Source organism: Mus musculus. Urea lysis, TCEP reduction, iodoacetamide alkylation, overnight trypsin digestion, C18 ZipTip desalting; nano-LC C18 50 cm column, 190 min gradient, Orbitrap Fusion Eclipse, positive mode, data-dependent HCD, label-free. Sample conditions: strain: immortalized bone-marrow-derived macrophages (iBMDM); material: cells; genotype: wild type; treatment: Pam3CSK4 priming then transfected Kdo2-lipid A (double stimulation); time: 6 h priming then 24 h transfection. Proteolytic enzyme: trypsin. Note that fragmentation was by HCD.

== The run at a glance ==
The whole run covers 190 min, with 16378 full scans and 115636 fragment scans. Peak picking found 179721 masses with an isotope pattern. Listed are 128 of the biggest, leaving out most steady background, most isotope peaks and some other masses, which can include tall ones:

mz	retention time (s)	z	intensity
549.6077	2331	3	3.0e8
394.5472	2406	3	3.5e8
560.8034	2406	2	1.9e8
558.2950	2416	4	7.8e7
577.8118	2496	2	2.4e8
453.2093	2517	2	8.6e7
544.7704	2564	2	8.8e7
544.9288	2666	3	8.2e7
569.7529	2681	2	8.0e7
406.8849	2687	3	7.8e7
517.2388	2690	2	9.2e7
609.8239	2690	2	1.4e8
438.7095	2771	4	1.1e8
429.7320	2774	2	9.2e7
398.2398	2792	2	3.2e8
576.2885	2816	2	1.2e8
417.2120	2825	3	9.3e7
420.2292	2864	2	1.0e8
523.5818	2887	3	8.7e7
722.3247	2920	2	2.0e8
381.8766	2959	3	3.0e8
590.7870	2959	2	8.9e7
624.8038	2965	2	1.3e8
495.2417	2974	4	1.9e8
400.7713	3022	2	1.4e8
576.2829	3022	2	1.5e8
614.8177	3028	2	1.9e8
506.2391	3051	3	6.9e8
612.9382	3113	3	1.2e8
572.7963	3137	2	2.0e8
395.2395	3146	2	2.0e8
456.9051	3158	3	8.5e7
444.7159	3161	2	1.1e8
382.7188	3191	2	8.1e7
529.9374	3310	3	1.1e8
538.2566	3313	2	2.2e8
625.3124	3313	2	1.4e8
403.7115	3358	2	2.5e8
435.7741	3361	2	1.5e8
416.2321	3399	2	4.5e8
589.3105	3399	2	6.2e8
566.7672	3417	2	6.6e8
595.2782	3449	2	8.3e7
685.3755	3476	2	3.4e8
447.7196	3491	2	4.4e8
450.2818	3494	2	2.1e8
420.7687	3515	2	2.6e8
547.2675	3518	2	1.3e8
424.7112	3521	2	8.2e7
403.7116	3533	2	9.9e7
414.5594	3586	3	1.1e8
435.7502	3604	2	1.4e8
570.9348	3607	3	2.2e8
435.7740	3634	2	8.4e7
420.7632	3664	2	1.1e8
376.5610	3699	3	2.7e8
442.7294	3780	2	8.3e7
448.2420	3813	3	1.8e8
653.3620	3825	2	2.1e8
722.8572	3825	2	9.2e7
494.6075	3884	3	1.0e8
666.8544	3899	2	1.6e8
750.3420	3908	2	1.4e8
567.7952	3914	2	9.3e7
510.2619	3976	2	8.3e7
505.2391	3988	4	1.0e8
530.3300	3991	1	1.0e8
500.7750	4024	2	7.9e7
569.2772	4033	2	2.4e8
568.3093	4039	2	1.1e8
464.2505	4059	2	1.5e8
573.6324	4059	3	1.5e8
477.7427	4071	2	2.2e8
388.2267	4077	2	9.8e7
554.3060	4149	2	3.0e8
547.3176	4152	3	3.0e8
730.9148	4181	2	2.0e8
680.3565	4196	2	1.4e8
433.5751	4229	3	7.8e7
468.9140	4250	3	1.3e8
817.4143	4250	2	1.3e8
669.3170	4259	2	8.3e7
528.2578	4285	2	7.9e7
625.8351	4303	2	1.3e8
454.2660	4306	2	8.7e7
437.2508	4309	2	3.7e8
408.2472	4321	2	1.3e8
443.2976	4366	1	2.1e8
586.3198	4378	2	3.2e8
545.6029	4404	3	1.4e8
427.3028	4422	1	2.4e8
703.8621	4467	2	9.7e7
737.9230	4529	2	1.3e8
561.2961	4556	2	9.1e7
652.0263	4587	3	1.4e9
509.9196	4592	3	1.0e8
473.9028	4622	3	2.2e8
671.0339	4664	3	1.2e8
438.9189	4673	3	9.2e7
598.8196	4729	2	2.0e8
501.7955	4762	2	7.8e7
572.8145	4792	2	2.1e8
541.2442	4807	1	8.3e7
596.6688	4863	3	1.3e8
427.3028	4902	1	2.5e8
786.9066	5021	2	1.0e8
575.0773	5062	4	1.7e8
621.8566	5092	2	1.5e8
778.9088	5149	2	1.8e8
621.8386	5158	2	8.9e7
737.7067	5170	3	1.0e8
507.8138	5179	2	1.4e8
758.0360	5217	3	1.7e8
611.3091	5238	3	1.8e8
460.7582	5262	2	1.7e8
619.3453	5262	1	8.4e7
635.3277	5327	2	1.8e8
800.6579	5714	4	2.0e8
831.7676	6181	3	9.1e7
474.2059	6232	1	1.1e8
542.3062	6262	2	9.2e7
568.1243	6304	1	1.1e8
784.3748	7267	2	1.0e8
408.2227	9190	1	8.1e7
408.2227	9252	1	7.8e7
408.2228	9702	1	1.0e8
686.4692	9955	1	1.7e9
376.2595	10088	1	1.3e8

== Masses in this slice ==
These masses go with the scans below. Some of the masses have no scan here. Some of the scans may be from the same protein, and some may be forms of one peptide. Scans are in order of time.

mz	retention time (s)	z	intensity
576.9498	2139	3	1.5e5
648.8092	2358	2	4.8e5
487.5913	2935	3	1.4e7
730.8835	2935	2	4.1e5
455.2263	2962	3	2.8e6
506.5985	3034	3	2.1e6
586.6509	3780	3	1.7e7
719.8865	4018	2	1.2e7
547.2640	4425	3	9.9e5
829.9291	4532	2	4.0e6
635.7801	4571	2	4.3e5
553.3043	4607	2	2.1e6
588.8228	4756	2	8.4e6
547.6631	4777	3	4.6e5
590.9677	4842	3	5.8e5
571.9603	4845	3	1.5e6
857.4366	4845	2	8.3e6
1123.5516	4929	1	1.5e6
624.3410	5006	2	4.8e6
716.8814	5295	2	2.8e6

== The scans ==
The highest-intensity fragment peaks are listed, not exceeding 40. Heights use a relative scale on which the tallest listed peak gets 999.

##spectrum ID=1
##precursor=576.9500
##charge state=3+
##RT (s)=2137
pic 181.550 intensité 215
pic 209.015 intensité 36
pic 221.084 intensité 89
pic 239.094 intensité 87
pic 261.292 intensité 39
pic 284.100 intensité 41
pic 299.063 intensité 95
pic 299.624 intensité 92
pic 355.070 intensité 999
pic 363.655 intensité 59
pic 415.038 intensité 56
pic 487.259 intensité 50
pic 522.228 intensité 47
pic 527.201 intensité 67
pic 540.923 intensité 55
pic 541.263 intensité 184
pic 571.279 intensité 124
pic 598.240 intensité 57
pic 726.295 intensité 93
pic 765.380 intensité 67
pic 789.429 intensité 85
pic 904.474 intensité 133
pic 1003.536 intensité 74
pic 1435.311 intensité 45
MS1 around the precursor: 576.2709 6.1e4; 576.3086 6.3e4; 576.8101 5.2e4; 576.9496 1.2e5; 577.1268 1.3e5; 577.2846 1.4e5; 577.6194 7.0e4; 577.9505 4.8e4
Proposed peptide: HGTC(cam)AAQVDALNSEKK
Match confidence: 90%
Assigned peaks: {"b6^2+": 299.62, "b7^2+": 363.66, "b5": 527.20, "parent-17^3+": 571.28, "b6": 598.24, "b7": 726.30, "y8": 904.47, "y9": 1003.54}

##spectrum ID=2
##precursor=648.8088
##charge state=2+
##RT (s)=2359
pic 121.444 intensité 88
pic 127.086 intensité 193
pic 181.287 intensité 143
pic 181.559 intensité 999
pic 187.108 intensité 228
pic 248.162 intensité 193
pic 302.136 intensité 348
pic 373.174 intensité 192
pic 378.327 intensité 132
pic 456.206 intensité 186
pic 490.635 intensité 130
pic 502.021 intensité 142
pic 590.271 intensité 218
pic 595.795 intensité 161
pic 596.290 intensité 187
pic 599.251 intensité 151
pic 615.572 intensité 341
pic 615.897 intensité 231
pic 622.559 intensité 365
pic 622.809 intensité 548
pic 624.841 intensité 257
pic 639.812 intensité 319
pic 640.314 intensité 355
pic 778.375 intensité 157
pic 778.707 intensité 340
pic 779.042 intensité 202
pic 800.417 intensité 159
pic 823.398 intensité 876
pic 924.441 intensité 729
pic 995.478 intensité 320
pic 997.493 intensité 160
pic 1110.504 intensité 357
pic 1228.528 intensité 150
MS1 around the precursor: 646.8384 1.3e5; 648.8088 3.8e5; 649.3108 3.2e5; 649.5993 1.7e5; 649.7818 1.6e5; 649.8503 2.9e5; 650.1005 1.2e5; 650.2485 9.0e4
Proposed peptide: VSDATGQM(diox)NLTK
Match confidence: 35%
Lower-ranked matches: anything else (prob. 65%)
Assigned peaks: {"b2": 187.11, "y2": 248.16, "b3": 302.14, "b4": 373.17, "b5-18": 456.21, "y11-18^2+": 590.27, "parent-18^2+": 639.81, "parent-18^2+ isotope": 640.31, "y7": 823.40, "y8": 924.44, "y9": 995.48, "y10": 1110.50}

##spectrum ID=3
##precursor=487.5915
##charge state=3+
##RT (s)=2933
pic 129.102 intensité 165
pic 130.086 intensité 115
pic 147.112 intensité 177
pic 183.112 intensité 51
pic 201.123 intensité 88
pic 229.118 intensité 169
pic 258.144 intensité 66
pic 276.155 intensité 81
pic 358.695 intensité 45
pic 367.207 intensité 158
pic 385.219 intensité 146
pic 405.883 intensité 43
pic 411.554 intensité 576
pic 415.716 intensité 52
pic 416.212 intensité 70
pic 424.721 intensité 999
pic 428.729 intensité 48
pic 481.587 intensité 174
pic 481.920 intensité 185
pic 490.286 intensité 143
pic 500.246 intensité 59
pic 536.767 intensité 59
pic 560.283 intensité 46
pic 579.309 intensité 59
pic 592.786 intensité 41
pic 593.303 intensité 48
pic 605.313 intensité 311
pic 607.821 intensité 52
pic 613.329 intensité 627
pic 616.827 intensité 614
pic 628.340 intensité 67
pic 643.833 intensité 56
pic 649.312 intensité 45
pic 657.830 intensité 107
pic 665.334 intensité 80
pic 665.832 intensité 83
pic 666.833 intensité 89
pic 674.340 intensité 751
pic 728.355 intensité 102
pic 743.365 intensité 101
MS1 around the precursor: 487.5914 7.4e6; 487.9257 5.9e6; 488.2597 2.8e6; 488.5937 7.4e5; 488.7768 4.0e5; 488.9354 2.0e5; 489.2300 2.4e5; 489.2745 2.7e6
Proposed peptide: LDLRDDKDTIEK
Match confidence: 99%
Assigned peaks: {"y1-18": 129.10, "y1-17": 130.09, "y1": 147.11, "a2": 201.12, "b2": 229.12, "y2-18": 258.14, "y2": 276.16, "y6-17^2+": 358.70, "y6^2+": 367.21, "int. DLR": 385.22, "y10^3+": 411.55, "y7-18^2+": 415.72, "y7-17^2+": 416.21, "y7^2+": 424.72, "b7^2+": 428.73, "parent-18^3+": 481.59, "parent-18^3+ isotope": 481.92, "y4": 490.29, "int. DLRD": 500.25, "b9^2+": 536.77, "y9^2+": 560.28, "b10^2+": 593.30, "y5": 605.31, "y10-18^2+": 607.82, "b5": 613.33, "y10^2+": 616.83, "b11-17^2+": 649.31, "b11^2+": 657.83, "y11-18^2+": 665.33, "y11-17^2+": 665.83, "y11^2+": 674.34, "b6": 728.36}

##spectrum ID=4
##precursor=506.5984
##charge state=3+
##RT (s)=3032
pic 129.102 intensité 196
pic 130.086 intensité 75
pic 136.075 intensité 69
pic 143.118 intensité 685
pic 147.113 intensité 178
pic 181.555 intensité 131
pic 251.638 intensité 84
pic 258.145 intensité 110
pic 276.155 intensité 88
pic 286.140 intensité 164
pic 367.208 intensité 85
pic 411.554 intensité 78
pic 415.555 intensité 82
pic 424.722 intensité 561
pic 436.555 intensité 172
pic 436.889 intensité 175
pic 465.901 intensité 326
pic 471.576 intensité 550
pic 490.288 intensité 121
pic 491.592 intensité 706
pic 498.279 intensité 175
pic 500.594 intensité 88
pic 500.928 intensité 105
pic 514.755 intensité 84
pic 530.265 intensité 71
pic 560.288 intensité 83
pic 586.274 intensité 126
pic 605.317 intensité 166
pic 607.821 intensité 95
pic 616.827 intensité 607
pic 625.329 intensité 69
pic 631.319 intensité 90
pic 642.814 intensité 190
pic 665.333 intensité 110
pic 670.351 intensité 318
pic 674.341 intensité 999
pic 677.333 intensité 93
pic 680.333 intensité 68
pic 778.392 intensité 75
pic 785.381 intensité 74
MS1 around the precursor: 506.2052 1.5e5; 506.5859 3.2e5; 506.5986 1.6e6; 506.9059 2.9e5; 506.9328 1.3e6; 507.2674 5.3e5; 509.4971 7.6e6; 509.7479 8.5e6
Relative to scan 3, the neutral mass is about 57.02 Da heavier. Recurring here: that scan's y4, y5, y6^2+, y7^2+, y9^2+, y10^2+, y10^3+ and y11^2+. Moved by the same mass: that scan's b2 to 286.14, b5 to 670.35, b6 to 785.38.
Proposed peptide: (cam)-LDLRDDKDTIEK
Match confidence: 85%
Lower-ranked matches: anything else (prob. 15%)
Assigned peaks: {"y1-18": 129.10, "y1-17": 130.09, "a1": 143.12, "y1": 147.11, "a2": 258.15, "y2": 276.16, "b2": 286.14, "y6^2+": 367.21, "y10^3+": 411.55, "y7^2+": 424.72, "y4": 490.29, "parent-18^3+": 500.59, "parent-17^3+": 500.93, "b8^2+": 514.76, "y9^2+": 560.29, "y5": 605.32, "y10-18^2+": 607.82, "y10^2+": 616.83, "y11-18^2+": 665.33, "b5": 670.35, "y11^2+": 674.34, "b11-18^2+": 677.33, "b6": 785.38}

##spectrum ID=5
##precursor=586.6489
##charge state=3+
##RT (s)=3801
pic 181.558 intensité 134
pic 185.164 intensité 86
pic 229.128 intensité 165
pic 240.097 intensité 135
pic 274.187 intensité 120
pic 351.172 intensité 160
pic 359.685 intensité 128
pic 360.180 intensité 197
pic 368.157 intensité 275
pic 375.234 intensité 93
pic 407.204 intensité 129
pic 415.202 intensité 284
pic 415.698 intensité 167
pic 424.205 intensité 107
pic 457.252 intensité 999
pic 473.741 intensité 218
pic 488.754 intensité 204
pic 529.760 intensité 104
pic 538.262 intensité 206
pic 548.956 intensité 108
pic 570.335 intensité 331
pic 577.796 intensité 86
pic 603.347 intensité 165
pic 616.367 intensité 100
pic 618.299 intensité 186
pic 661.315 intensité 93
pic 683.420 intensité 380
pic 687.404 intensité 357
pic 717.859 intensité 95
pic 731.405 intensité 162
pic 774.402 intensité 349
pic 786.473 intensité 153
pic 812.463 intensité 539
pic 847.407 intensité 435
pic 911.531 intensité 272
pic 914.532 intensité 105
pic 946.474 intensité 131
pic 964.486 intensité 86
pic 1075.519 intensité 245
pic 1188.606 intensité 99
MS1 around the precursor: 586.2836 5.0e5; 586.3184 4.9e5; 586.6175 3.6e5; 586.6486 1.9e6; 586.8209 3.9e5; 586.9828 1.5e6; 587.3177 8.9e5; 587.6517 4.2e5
Proposed peptide: RYSPNTQVEILPQGR
Match confidence: 99%
Assigned peaks: {"y4^2+": 229.13, "b6-18^2+": 351.17, "b6^2+": 360.18, "b3": 407.20, "b7-18^2+": 415.20, "b7^2+": 424.21, "y4": 457.25, "b8^2+": 473.74, "b9^2+": 538.26, "y5": 570.34, "b5": 618.30, "y6": 683.42, "y7": 812.46, "b7": 847.41, "y8": 911.53, "b8": 946.47, "b9": 1075.52, "b10": 1188.61}

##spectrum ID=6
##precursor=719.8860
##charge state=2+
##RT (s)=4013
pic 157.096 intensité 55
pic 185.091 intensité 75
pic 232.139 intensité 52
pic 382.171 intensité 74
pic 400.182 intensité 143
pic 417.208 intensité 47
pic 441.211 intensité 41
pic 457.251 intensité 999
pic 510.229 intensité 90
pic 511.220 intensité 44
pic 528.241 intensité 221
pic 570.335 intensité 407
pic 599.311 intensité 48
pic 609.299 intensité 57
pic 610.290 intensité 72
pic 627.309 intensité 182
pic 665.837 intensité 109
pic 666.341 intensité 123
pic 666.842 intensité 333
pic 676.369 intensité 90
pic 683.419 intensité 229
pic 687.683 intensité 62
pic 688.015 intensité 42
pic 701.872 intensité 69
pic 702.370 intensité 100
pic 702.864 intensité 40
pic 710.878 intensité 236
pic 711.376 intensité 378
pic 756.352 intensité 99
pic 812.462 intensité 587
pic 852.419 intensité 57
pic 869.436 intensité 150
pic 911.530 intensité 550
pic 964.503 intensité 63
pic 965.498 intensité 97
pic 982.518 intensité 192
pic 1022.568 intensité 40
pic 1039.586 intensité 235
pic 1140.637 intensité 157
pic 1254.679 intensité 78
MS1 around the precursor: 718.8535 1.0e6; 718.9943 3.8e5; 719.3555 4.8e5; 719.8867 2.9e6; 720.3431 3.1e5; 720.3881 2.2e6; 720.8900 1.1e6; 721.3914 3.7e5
Relative to scan 5, this peptide measures about 319.17 Da lighter. Recurring here: scan 5's y4, y5, y6, y7 and y8. Moved by the same mass: that scan's b7 to 528.24 (b5 here), b8 to 627.31 (b6 here), b9 to 756.35 (b7 here), b10 to 869.44 (b8 here).
Proposed peptide: SPNTQVEILPQGR
Match confidence: 99%
Assigned peaks: {"a2": 157.10, "b2": 185.09, "y2": 232.14, "b4-18": 382.17, "b4": 400.18, "int. PNTQ": 441.21, "y4": 457.25, "b5-18": 510.23, "b5": 528.24, "y5": 570.34, "a6": 599.31, "b6-18": 609.30, "b6": 627.31, "y12^2+": 676.37, "y6": 683.42, "parent-18^2+": 710.88, "parent-17^2+": 711.38, "b7": 756.35, "y7": 812.46, "b8": 869.44, "y8": 911.53, "b9-18": 964.50, "b9-17": 965.50, "b9": 982.52, "y9-17": 1022.57, "y9": 1039.59, "y10": 1140.64, "y11": 1254.68}

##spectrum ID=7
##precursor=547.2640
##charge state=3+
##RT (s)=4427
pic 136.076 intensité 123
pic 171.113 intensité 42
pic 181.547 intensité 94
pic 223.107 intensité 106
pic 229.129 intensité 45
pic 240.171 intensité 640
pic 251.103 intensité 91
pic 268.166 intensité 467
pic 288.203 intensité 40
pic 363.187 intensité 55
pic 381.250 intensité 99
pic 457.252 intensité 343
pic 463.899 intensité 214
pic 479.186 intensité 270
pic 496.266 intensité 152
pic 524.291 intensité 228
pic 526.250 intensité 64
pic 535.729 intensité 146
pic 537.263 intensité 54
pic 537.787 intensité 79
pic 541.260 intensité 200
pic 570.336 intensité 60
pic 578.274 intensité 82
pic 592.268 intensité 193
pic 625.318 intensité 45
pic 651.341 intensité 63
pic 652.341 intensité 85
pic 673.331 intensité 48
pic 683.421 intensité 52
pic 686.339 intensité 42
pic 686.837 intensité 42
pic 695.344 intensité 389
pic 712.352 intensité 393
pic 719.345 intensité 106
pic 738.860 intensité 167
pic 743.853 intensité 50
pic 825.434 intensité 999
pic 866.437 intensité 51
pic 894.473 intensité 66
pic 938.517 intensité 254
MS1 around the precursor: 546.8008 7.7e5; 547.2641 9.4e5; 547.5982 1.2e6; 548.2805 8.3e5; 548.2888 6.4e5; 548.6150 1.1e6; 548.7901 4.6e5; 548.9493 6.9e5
Proposed peptide: YSPNTQVEILPQGR + a calcium ion in place of two protons (+37.947 Da) (site open)
Match confidence: 40%
Lower-ranked matches: anything else (prob. 60%)
Assigned peaks: {"imm. Y": 136.08, "a2": 223.11, "y4^2+": 229.13, "b2": 251.10, "y4": 457.25, "y12^3+": 463.90, "parent-18^3+": 541.26, "y5": 570.34, "y6": 683.42, "y12-18^2+": 686.34, "y12-17^2+": 686.84, "y12^2+": 695.34, "y13^2+": 738.86}

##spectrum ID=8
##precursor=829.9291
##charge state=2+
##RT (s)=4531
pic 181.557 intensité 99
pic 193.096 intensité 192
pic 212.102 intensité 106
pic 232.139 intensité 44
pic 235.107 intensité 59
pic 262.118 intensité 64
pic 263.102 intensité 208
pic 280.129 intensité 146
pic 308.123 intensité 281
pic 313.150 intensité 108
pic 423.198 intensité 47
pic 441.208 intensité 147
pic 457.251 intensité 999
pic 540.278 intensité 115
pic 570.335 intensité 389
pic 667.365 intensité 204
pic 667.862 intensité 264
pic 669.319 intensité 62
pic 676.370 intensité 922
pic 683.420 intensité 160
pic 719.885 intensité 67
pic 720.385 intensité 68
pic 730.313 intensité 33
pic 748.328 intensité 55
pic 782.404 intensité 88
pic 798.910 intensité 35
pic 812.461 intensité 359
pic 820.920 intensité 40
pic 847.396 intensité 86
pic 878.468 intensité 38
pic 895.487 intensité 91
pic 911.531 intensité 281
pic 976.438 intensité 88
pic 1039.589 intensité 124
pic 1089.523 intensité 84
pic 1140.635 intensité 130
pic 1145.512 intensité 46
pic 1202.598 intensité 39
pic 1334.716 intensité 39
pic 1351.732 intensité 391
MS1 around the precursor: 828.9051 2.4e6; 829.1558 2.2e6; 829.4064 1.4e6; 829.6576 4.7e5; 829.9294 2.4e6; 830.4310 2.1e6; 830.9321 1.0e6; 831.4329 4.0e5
Compared with scan 5, the neutral mass is about 99.08 Da lighter. The peaks in common include scan 5's y4, y5, y6, y7 and y8. Moved by the same mass: scan 5's b3 to 308.12 (b2 here), b7 to 748.33 (b6 here), b8 to 847.40 (b7 here), b9 to 976.44 (b8 here), b10 to 1089.52 (b9 here).
Proposed peptide: (cam)-YSPNTQVEILPQGR
Match confidence: 80%
Lower-ranked matches: anything else (prob. 20%)
Assigned peaks: {"a1": 193.10, "int. PN": 212.10, "y2": 232.14, "a2": 280.13, "b2": 308.12, "int. PNT": 313.15, "int. PNTQ": 441.21, "y4": 457.25, "int. PNTQV": 540.28, "y5": 570.34, "y12-18^2+": 667.37, "y12-17^2+": 667.86, "int. PNTQVE": 669.32, "y12^2+": 676.37, "y6": 683.42, "y13^2+": 719.89, "y13^2+ isotope": 720.39, "b6-18": 730.31, "b6": 748.33, "y7": 812.46, "parent-18^2+": 820.92, "b7": 847.40, "y8": 911.53, "b8": 976.44, "y9": 1039.59, "b9": 1089.52, "y10": 1140.64, "b10": 1202.60, "y12-17": 1334.72, "y12": 1351.73}

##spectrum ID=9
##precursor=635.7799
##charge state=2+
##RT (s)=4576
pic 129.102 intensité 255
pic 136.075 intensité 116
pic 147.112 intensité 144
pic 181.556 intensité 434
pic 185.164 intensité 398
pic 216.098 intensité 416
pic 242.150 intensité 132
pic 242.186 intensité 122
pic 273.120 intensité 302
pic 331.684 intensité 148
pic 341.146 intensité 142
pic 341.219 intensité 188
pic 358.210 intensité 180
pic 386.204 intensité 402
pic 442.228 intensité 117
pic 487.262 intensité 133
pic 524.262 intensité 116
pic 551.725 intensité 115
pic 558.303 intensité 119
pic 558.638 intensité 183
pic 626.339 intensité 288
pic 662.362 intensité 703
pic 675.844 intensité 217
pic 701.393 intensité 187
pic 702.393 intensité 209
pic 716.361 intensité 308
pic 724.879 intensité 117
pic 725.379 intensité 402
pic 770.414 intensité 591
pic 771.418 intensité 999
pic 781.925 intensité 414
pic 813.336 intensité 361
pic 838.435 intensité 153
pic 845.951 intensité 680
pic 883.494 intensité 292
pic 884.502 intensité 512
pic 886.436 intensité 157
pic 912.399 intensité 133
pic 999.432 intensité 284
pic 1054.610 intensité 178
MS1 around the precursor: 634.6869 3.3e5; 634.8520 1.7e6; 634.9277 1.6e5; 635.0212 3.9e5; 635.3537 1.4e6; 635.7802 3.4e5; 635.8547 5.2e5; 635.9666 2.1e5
Proposed peptide: GDVSVC(cam)EWYR
Match confidence: 85%
Lower-ranked matches: anything else (prob. 15%)
Assigned peaks: {"imm. Y": 136.08, "b4-18": 341.15, "y3": 524.26, "y5": 813.34, "y6": 912.40, "y7": 999.43}

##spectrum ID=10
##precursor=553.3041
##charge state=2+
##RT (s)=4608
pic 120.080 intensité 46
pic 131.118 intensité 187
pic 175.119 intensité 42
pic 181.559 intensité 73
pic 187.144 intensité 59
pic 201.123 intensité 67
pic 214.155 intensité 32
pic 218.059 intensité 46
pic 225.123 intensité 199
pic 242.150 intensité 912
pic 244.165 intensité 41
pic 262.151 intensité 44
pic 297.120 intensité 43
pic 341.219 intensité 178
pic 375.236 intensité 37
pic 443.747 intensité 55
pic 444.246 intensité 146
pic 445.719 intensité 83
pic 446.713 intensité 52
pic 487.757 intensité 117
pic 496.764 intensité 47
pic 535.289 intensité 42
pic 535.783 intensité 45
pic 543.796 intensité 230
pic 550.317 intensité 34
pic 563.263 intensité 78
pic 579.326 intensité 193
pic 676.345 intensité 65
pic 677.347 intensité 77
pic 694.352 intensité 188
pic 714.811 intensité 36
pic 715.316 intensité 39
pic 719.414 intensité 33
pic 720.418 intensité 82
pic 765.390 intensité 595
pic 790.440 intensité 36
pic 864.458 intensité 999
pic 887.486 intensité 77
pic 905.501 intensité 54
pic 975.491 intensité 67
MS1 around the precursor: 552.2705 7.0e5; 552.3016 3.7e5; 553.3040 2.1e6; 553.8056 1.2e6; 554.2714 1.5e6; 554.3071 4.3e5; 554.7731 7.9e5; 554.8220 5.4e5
Proposed peptide: LQVADGFISR
Match confidence: 99%
Assigned peaks: {"imm. F": 120.08, "y1": 175.12, "int. IS": 201.12, "a2": 214.16, "b2-17": 225.12, "b2": 242.15, "y2": 262.15, "b3": 341.22, "y3": 375.24, "y9-18^2+": 487.76, "y9^2+": 496.76, "y5": 579.33, "y6-18": 676.35, "y6": 694.35, "y7": 765.39, "y8": 864.46, "y9-17": 975.49}

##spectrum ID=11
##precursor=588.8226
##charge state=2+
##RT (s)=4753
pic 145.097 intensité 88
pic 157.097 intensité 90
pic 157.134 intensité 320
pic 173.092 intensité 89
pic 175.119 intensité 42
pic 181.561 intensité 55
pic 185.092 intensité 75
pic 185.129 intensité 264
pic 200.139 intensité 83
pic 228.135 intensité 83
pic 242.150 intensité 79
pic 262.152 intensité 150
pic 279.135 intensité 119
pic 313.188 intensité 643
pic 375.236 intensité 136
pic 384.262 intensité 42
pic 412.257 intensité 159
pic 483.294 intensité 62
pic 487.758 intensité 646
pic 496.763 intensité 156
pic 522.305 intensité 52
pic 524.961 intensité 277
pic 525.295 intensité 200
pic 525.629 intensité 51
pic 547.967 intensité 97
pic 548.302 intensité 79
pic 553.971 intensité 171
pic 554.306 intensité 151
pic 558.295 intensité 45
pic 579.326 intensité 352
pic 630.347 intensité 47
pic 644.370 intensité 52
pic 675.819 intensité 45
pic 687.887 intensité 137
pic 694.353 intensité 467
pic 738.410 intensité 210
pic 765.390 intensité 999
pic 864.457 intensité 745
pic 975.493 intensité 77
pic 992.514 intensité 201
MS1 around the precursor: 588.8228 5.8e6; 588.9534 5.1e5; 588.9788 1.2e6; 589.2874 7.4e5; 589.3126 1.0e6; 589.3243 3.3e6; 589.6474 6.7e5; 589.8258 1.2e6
Compared with scan 10, the neutral mass is about 71.04 Da heavier. Recurring here: scan 10's y1, y2, y3, y5, y6, y7, y8 and y9^2+. Moved by the same mass: scan 10's b2 to 313.19 (b3 here), b3 to 412.26 (b4 here).
Proposed peptide: ALQVADGFISR
Match confidence: 99%
Assigned peaks: {"a2": 157.13, "y1": 175.12, "b2": 185.13, "int. QV-28": 200.14, "int. QV": 228.14, "int. LQ": 242.15, "y2": 262.15, "b3": 313.19, "y3": 375.24, "a4": 384.26, "b4": 412.26, "b5": 483.29, "y9-18^2+": 487.76, "y9^2+": 496.76, "y4": 522.31, "y5": 579.33, "y6": 694.35, "y7": 765.39, "y8": 864.46, "y9-17": 975.49, "y9": 992.51}

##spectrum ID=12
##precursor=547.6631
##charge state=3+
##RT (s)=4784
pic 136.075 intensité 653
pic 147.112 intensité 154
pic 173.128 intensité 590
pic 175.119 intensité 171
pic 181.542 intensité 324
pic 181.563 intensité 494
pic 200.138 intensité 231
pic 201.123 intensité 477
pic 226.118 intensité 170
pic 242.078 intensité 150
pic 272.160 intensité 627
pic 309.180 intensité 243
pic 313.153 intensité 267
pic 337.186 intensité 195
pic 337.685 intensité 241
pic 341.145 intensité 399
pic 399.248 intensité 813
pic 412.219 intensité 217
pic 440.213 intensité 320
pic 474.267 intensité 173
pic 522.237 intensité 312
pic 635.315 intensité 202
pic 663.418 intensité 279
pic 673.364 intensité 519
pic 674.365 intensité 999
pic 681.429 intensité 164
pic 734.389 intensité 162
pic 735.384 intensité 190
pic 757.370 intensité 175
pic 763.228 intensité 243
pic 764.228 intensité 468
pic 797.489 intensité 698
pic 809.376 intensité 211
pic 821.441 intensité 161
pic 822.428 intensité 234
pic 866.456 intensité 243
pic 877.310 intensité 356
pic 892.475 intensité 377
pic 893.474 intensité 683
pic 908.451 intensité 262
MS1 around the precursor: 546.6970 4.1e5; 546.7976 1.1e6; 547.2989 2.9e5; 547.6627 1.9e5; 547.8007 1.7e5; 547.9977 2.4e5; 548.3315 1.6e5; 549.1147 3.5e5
Proposed peptide: K(cam)LAPITYPQGLALAK
Match confidence: 20%
Lower-ranked matches: (cam)-KLAPITYPQGLALAK (prob. 15%); anything else (prob. 65%)
The site of the modification is ambiguous.
Assigned peaks under the best match: {"imm. Y": 136.08, "y1": 147.11, "y2-18": 200.14, "y2-17": 201.12, "y8^2+": 399.25, "b6-18": 663.42, "b6": 681.43, "y8": 797.49}

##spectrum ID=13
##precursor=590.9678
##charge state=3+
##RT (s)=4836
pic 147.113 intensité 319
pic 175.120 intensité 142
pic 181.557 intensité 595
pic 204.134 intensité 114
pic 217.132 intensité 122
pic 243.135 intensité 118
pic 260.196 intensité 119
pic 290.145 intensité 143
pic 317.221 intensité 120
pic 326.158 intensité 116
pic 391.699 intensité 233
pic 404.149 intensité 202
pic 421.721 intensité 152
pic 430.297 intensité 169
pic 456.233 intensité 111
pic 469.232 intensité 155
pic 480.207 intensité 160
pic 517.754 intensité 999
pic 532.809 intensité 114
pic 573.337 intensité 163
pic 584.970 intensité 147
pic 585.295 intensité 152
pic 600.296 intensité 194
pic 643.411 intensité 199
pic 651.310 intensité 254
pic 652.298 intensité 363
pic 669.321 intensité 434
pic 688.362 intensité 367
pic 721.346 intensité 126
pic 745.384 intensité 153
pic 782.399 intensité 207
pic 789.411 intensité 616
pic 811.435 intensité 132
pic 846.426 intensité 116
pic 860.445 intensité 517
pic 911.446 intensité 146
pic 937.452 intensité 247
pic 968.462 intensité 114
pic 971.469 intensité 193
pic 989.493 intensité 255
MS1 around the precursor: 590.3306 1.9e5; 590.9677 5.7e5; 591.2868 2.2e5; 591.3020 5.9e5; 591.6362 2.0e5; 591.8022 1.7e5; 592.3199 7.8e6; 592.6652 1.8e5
Proposed peptide: (cam)-GPDGLTALEATDNQAIK
Match confidence: 40%
Lower-ranked matches: GPD(cam)GLTALEATDNQAIK (prob. 20%); anything else (prob. 40%)
The site of the modification is ambiguous.
Assigned peaks under the best match: {"y1": 147.11, "int. LE": 243.14, "y2": 260.20, "y8-18^2+": 421.72, "y5": 573.34, "parent-18^3+": 584.97, "parent-17^3+": 585.30, "b7-18": 651.31, "b7": 669.32, "y6": 688.36, "b8": 782.40, "y7": 789.41, "y8": 860.45, "b9": 911.45, "y9-18": 971.47, "y9": 989.49}

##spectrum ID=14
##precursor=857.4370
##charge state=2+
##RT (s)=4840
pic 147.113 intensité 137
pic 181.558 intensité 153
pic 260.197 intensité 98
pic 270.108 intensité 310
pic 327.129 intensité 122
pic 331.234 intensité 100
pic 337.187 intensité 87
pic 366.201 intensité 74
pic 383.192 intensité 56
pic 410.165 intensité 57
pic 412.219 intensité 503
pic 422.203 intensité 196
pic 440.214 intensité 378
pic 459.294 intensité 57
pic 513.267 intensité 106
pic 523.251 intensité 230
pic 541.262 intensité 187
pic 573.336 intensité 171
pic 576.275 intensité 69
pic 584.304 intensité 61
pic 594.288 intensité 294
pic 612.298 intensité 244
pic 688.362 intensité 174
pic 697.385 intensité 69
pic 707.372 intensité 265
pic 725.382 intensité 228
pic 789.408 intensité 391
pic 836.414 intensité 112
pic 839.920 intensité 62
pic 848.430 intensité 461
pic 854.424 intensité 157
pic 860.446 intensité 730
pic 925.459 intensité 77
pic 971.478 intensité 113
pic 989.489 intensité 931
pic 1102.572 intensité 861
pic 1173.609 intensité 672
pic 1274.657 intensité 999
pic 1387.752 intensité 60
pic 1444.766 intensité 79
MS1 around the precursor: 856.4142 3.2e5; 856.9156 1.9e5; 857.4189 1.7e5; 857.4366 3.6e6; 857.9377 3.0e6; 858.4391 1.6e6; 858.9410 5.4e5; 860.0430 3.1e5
Proposed peptide: GPDGLTALEATDNQAIK
Match confidence: 99%
Assigned peaks: {"y1": 147.11, "y2": 260.20, "b3": 270.11, "b4": 327.13, "y3": 331.23, "int. PDGL": 383.19, "a5": 412.22, "b5-18": 422.20, "b5": 440.21, "y4": 459.29, "a6": 513.27, "b6-18": 523.25, "b6": 541.26, "y5": 573.34, "a7": 584.30, "b7-18": 594.29, "b7": 612.30, "y6": 688.36, "a8": 697.39, "b8-18": 707.37, "b8": 725.38, "y7": 789.41, "b9-18": 836.41, "parent-18^2+": 848.43, "b9": 854.42, "y8": 860.45, "b10": 925.46, "y9-18": 971.48, "y9": 989.49, "y10": 1102.57, "y11": 1173.61, "y12": 1274.66, "y13": 1387.75, "y14": 1444.77}

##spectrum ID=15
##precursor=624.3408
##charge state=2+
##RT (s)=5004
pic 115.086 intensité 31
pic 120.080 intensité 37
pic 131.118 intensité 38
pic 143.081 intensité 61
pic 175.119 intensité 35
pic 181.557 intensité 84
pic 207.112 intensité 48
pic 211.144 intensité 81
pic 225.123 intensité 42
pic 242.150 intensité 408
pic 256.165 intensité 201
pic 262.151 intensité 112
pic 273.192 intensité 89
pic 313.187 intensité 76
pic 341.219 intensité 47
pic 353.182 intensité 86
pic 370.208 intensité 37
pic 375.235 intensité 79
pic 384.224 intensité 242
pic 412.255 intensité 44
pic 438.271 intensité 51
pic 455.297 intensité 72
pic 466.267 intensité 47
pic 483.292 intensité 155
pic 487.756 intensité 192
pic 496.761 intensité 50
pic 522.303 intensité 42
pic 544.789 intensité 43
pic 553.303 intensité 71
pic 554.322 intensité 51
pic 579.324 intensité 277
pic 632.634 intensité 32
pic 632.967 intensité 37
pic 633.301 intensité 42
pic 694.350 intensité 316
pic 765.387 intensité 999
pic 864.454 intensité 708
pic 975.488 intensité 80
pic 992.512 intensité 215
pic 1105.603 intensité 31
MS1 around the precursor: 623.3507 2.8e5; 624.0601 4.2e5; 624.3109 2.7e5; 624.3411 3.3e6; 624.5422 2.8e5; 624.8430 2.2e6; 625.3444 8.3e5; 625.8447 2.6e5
Compared with scan 11, the neutral mass is about 71.04 Da heavier. Shared peaks include that scan's y3, y4, y5, y6, y7, y8, y9 and y9^2+. Moved by the same mass: that scan's b2 to 256.17 (b3 here), b3 to 384.22 (b4 here), b4 to 483.29 (b5 here).
Proposed peptide: AALQVADGFISR
Match confidence: 99%
Assigned peaks: {"a2": 115.09, "imm. F": 120.08, "b2": 143.08, "y1": 175.12, "int. LQ": 242.15, "b3": 256.17, "y2": 262.15, "int. ALQ": 313.19, "int. LQV": 341.22, "y3": 375.24, "b4": 384.22, "int. ALQV": 412.26, "a5": 455.30, "b5-17": 466.27, "b5": 483.29, "y9-18^2+": 487.76, "y9^2+": 496.76, "y4": 522.30, "y10-17^2+": 544.79, "y10^2+": 553.30, "y5": 579.32, "y6": 694.35, "y7": 765.39, "y8": 864.45, "y9-17": 975.49, "y9": 992.51, "y10": 1105.60}

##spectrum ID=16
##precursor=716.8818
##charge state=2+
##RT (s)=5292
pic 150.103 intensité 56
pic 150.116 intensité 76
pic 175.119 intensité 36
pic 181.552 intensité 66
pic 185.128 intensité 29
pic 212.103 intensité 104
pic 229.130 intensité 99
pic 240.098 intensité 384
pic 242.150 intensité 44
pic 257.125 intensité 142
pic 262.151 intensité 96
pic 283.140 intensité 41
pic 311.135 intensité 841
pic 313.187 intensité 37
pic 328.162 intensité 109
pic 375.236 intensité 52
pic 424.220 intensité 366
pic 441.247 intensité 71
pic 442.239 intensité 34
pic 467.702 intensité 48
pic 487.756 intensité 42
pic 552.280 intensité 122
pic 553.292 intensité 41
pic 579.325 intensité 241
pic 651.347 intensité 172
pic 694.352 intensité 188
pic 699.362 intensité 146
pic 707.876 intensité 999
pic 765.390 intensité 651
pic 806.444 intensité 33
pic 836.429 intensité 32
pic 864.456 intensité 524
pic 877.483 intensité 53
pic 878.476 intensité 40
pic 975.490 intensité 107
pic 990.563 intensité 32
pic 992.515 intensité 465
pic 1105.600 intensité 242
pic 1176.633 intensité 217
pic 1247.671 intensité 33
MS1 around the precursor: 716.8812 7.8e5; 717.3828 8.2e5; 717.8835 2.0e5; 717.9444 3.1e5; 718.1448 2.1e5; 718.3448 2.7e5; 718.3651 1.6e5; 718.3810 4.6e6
Proposed peptide: unknown

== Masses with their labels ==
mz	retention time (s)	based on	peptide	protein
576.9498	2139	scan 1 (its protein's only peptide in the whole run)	HGTC(cam)AAQVDALNSEKK	Rnaset2b (rests on one peptide)
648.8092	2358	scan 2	VSDATGQM(diox)NLTK (only a guess)	Capg, if the peptide is right
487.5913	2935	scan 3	LDLRDDKDTIEK	Rac2 (or a close relative)
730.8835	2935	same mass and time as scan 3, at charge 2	LDLRDDKDTIEK	Rac2 (or a close relative)
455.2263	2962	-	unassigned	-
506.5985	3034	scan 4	(cam)-LDLRDDKDTIEK	Rac2 (or a close relative)
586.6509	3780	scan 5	RYSPNTQVEILPQGR	Capg
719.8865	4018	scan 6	SPNTQVEILPQGR	Capg
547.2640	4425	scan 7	YSPNTQVEILPQGR + a calcium ion in place of two protons (+37.947 Da) (site open) (only a guess)	Capg, if the peptide is right
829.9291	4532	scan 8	(cam)-YSPNTQVEILPQGR (uncertain)	Capg, if the peptide is right
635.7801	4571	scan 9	GDVSVC(cam)EWYR	Cox6b1
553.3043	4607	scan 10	LQVADGFISR	Capg
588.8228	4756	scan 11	ALQVADGFISR	Capg
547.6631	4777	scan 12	K(cam)LAPITYPQGLALAK (only a guess)	Rac2, if the peptide is right
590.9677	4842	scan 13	(cam)-GPDGLTALEATDNQAIK (only a guess)	Mtpn, if the peptide is right
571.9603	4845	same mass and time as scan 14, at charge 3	GPDGLTALEATDNQAIK	Mtpn
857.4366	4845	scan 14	GPDGLTALEATDNQAIK	Mtpn
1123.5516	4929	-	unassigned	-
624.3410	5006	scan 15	AALQVADGFISR	Capg
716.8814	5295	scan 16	unassigned	-

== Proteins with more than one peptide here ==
- Scans 5, 6, 10, 11 and 15: 5 peptides of Macrophage-capping protein (Capg, P24452). These scans cover residues 312-323 and 325-339 of its 352 residues. Scans 2, 7 and 8 may belong here too.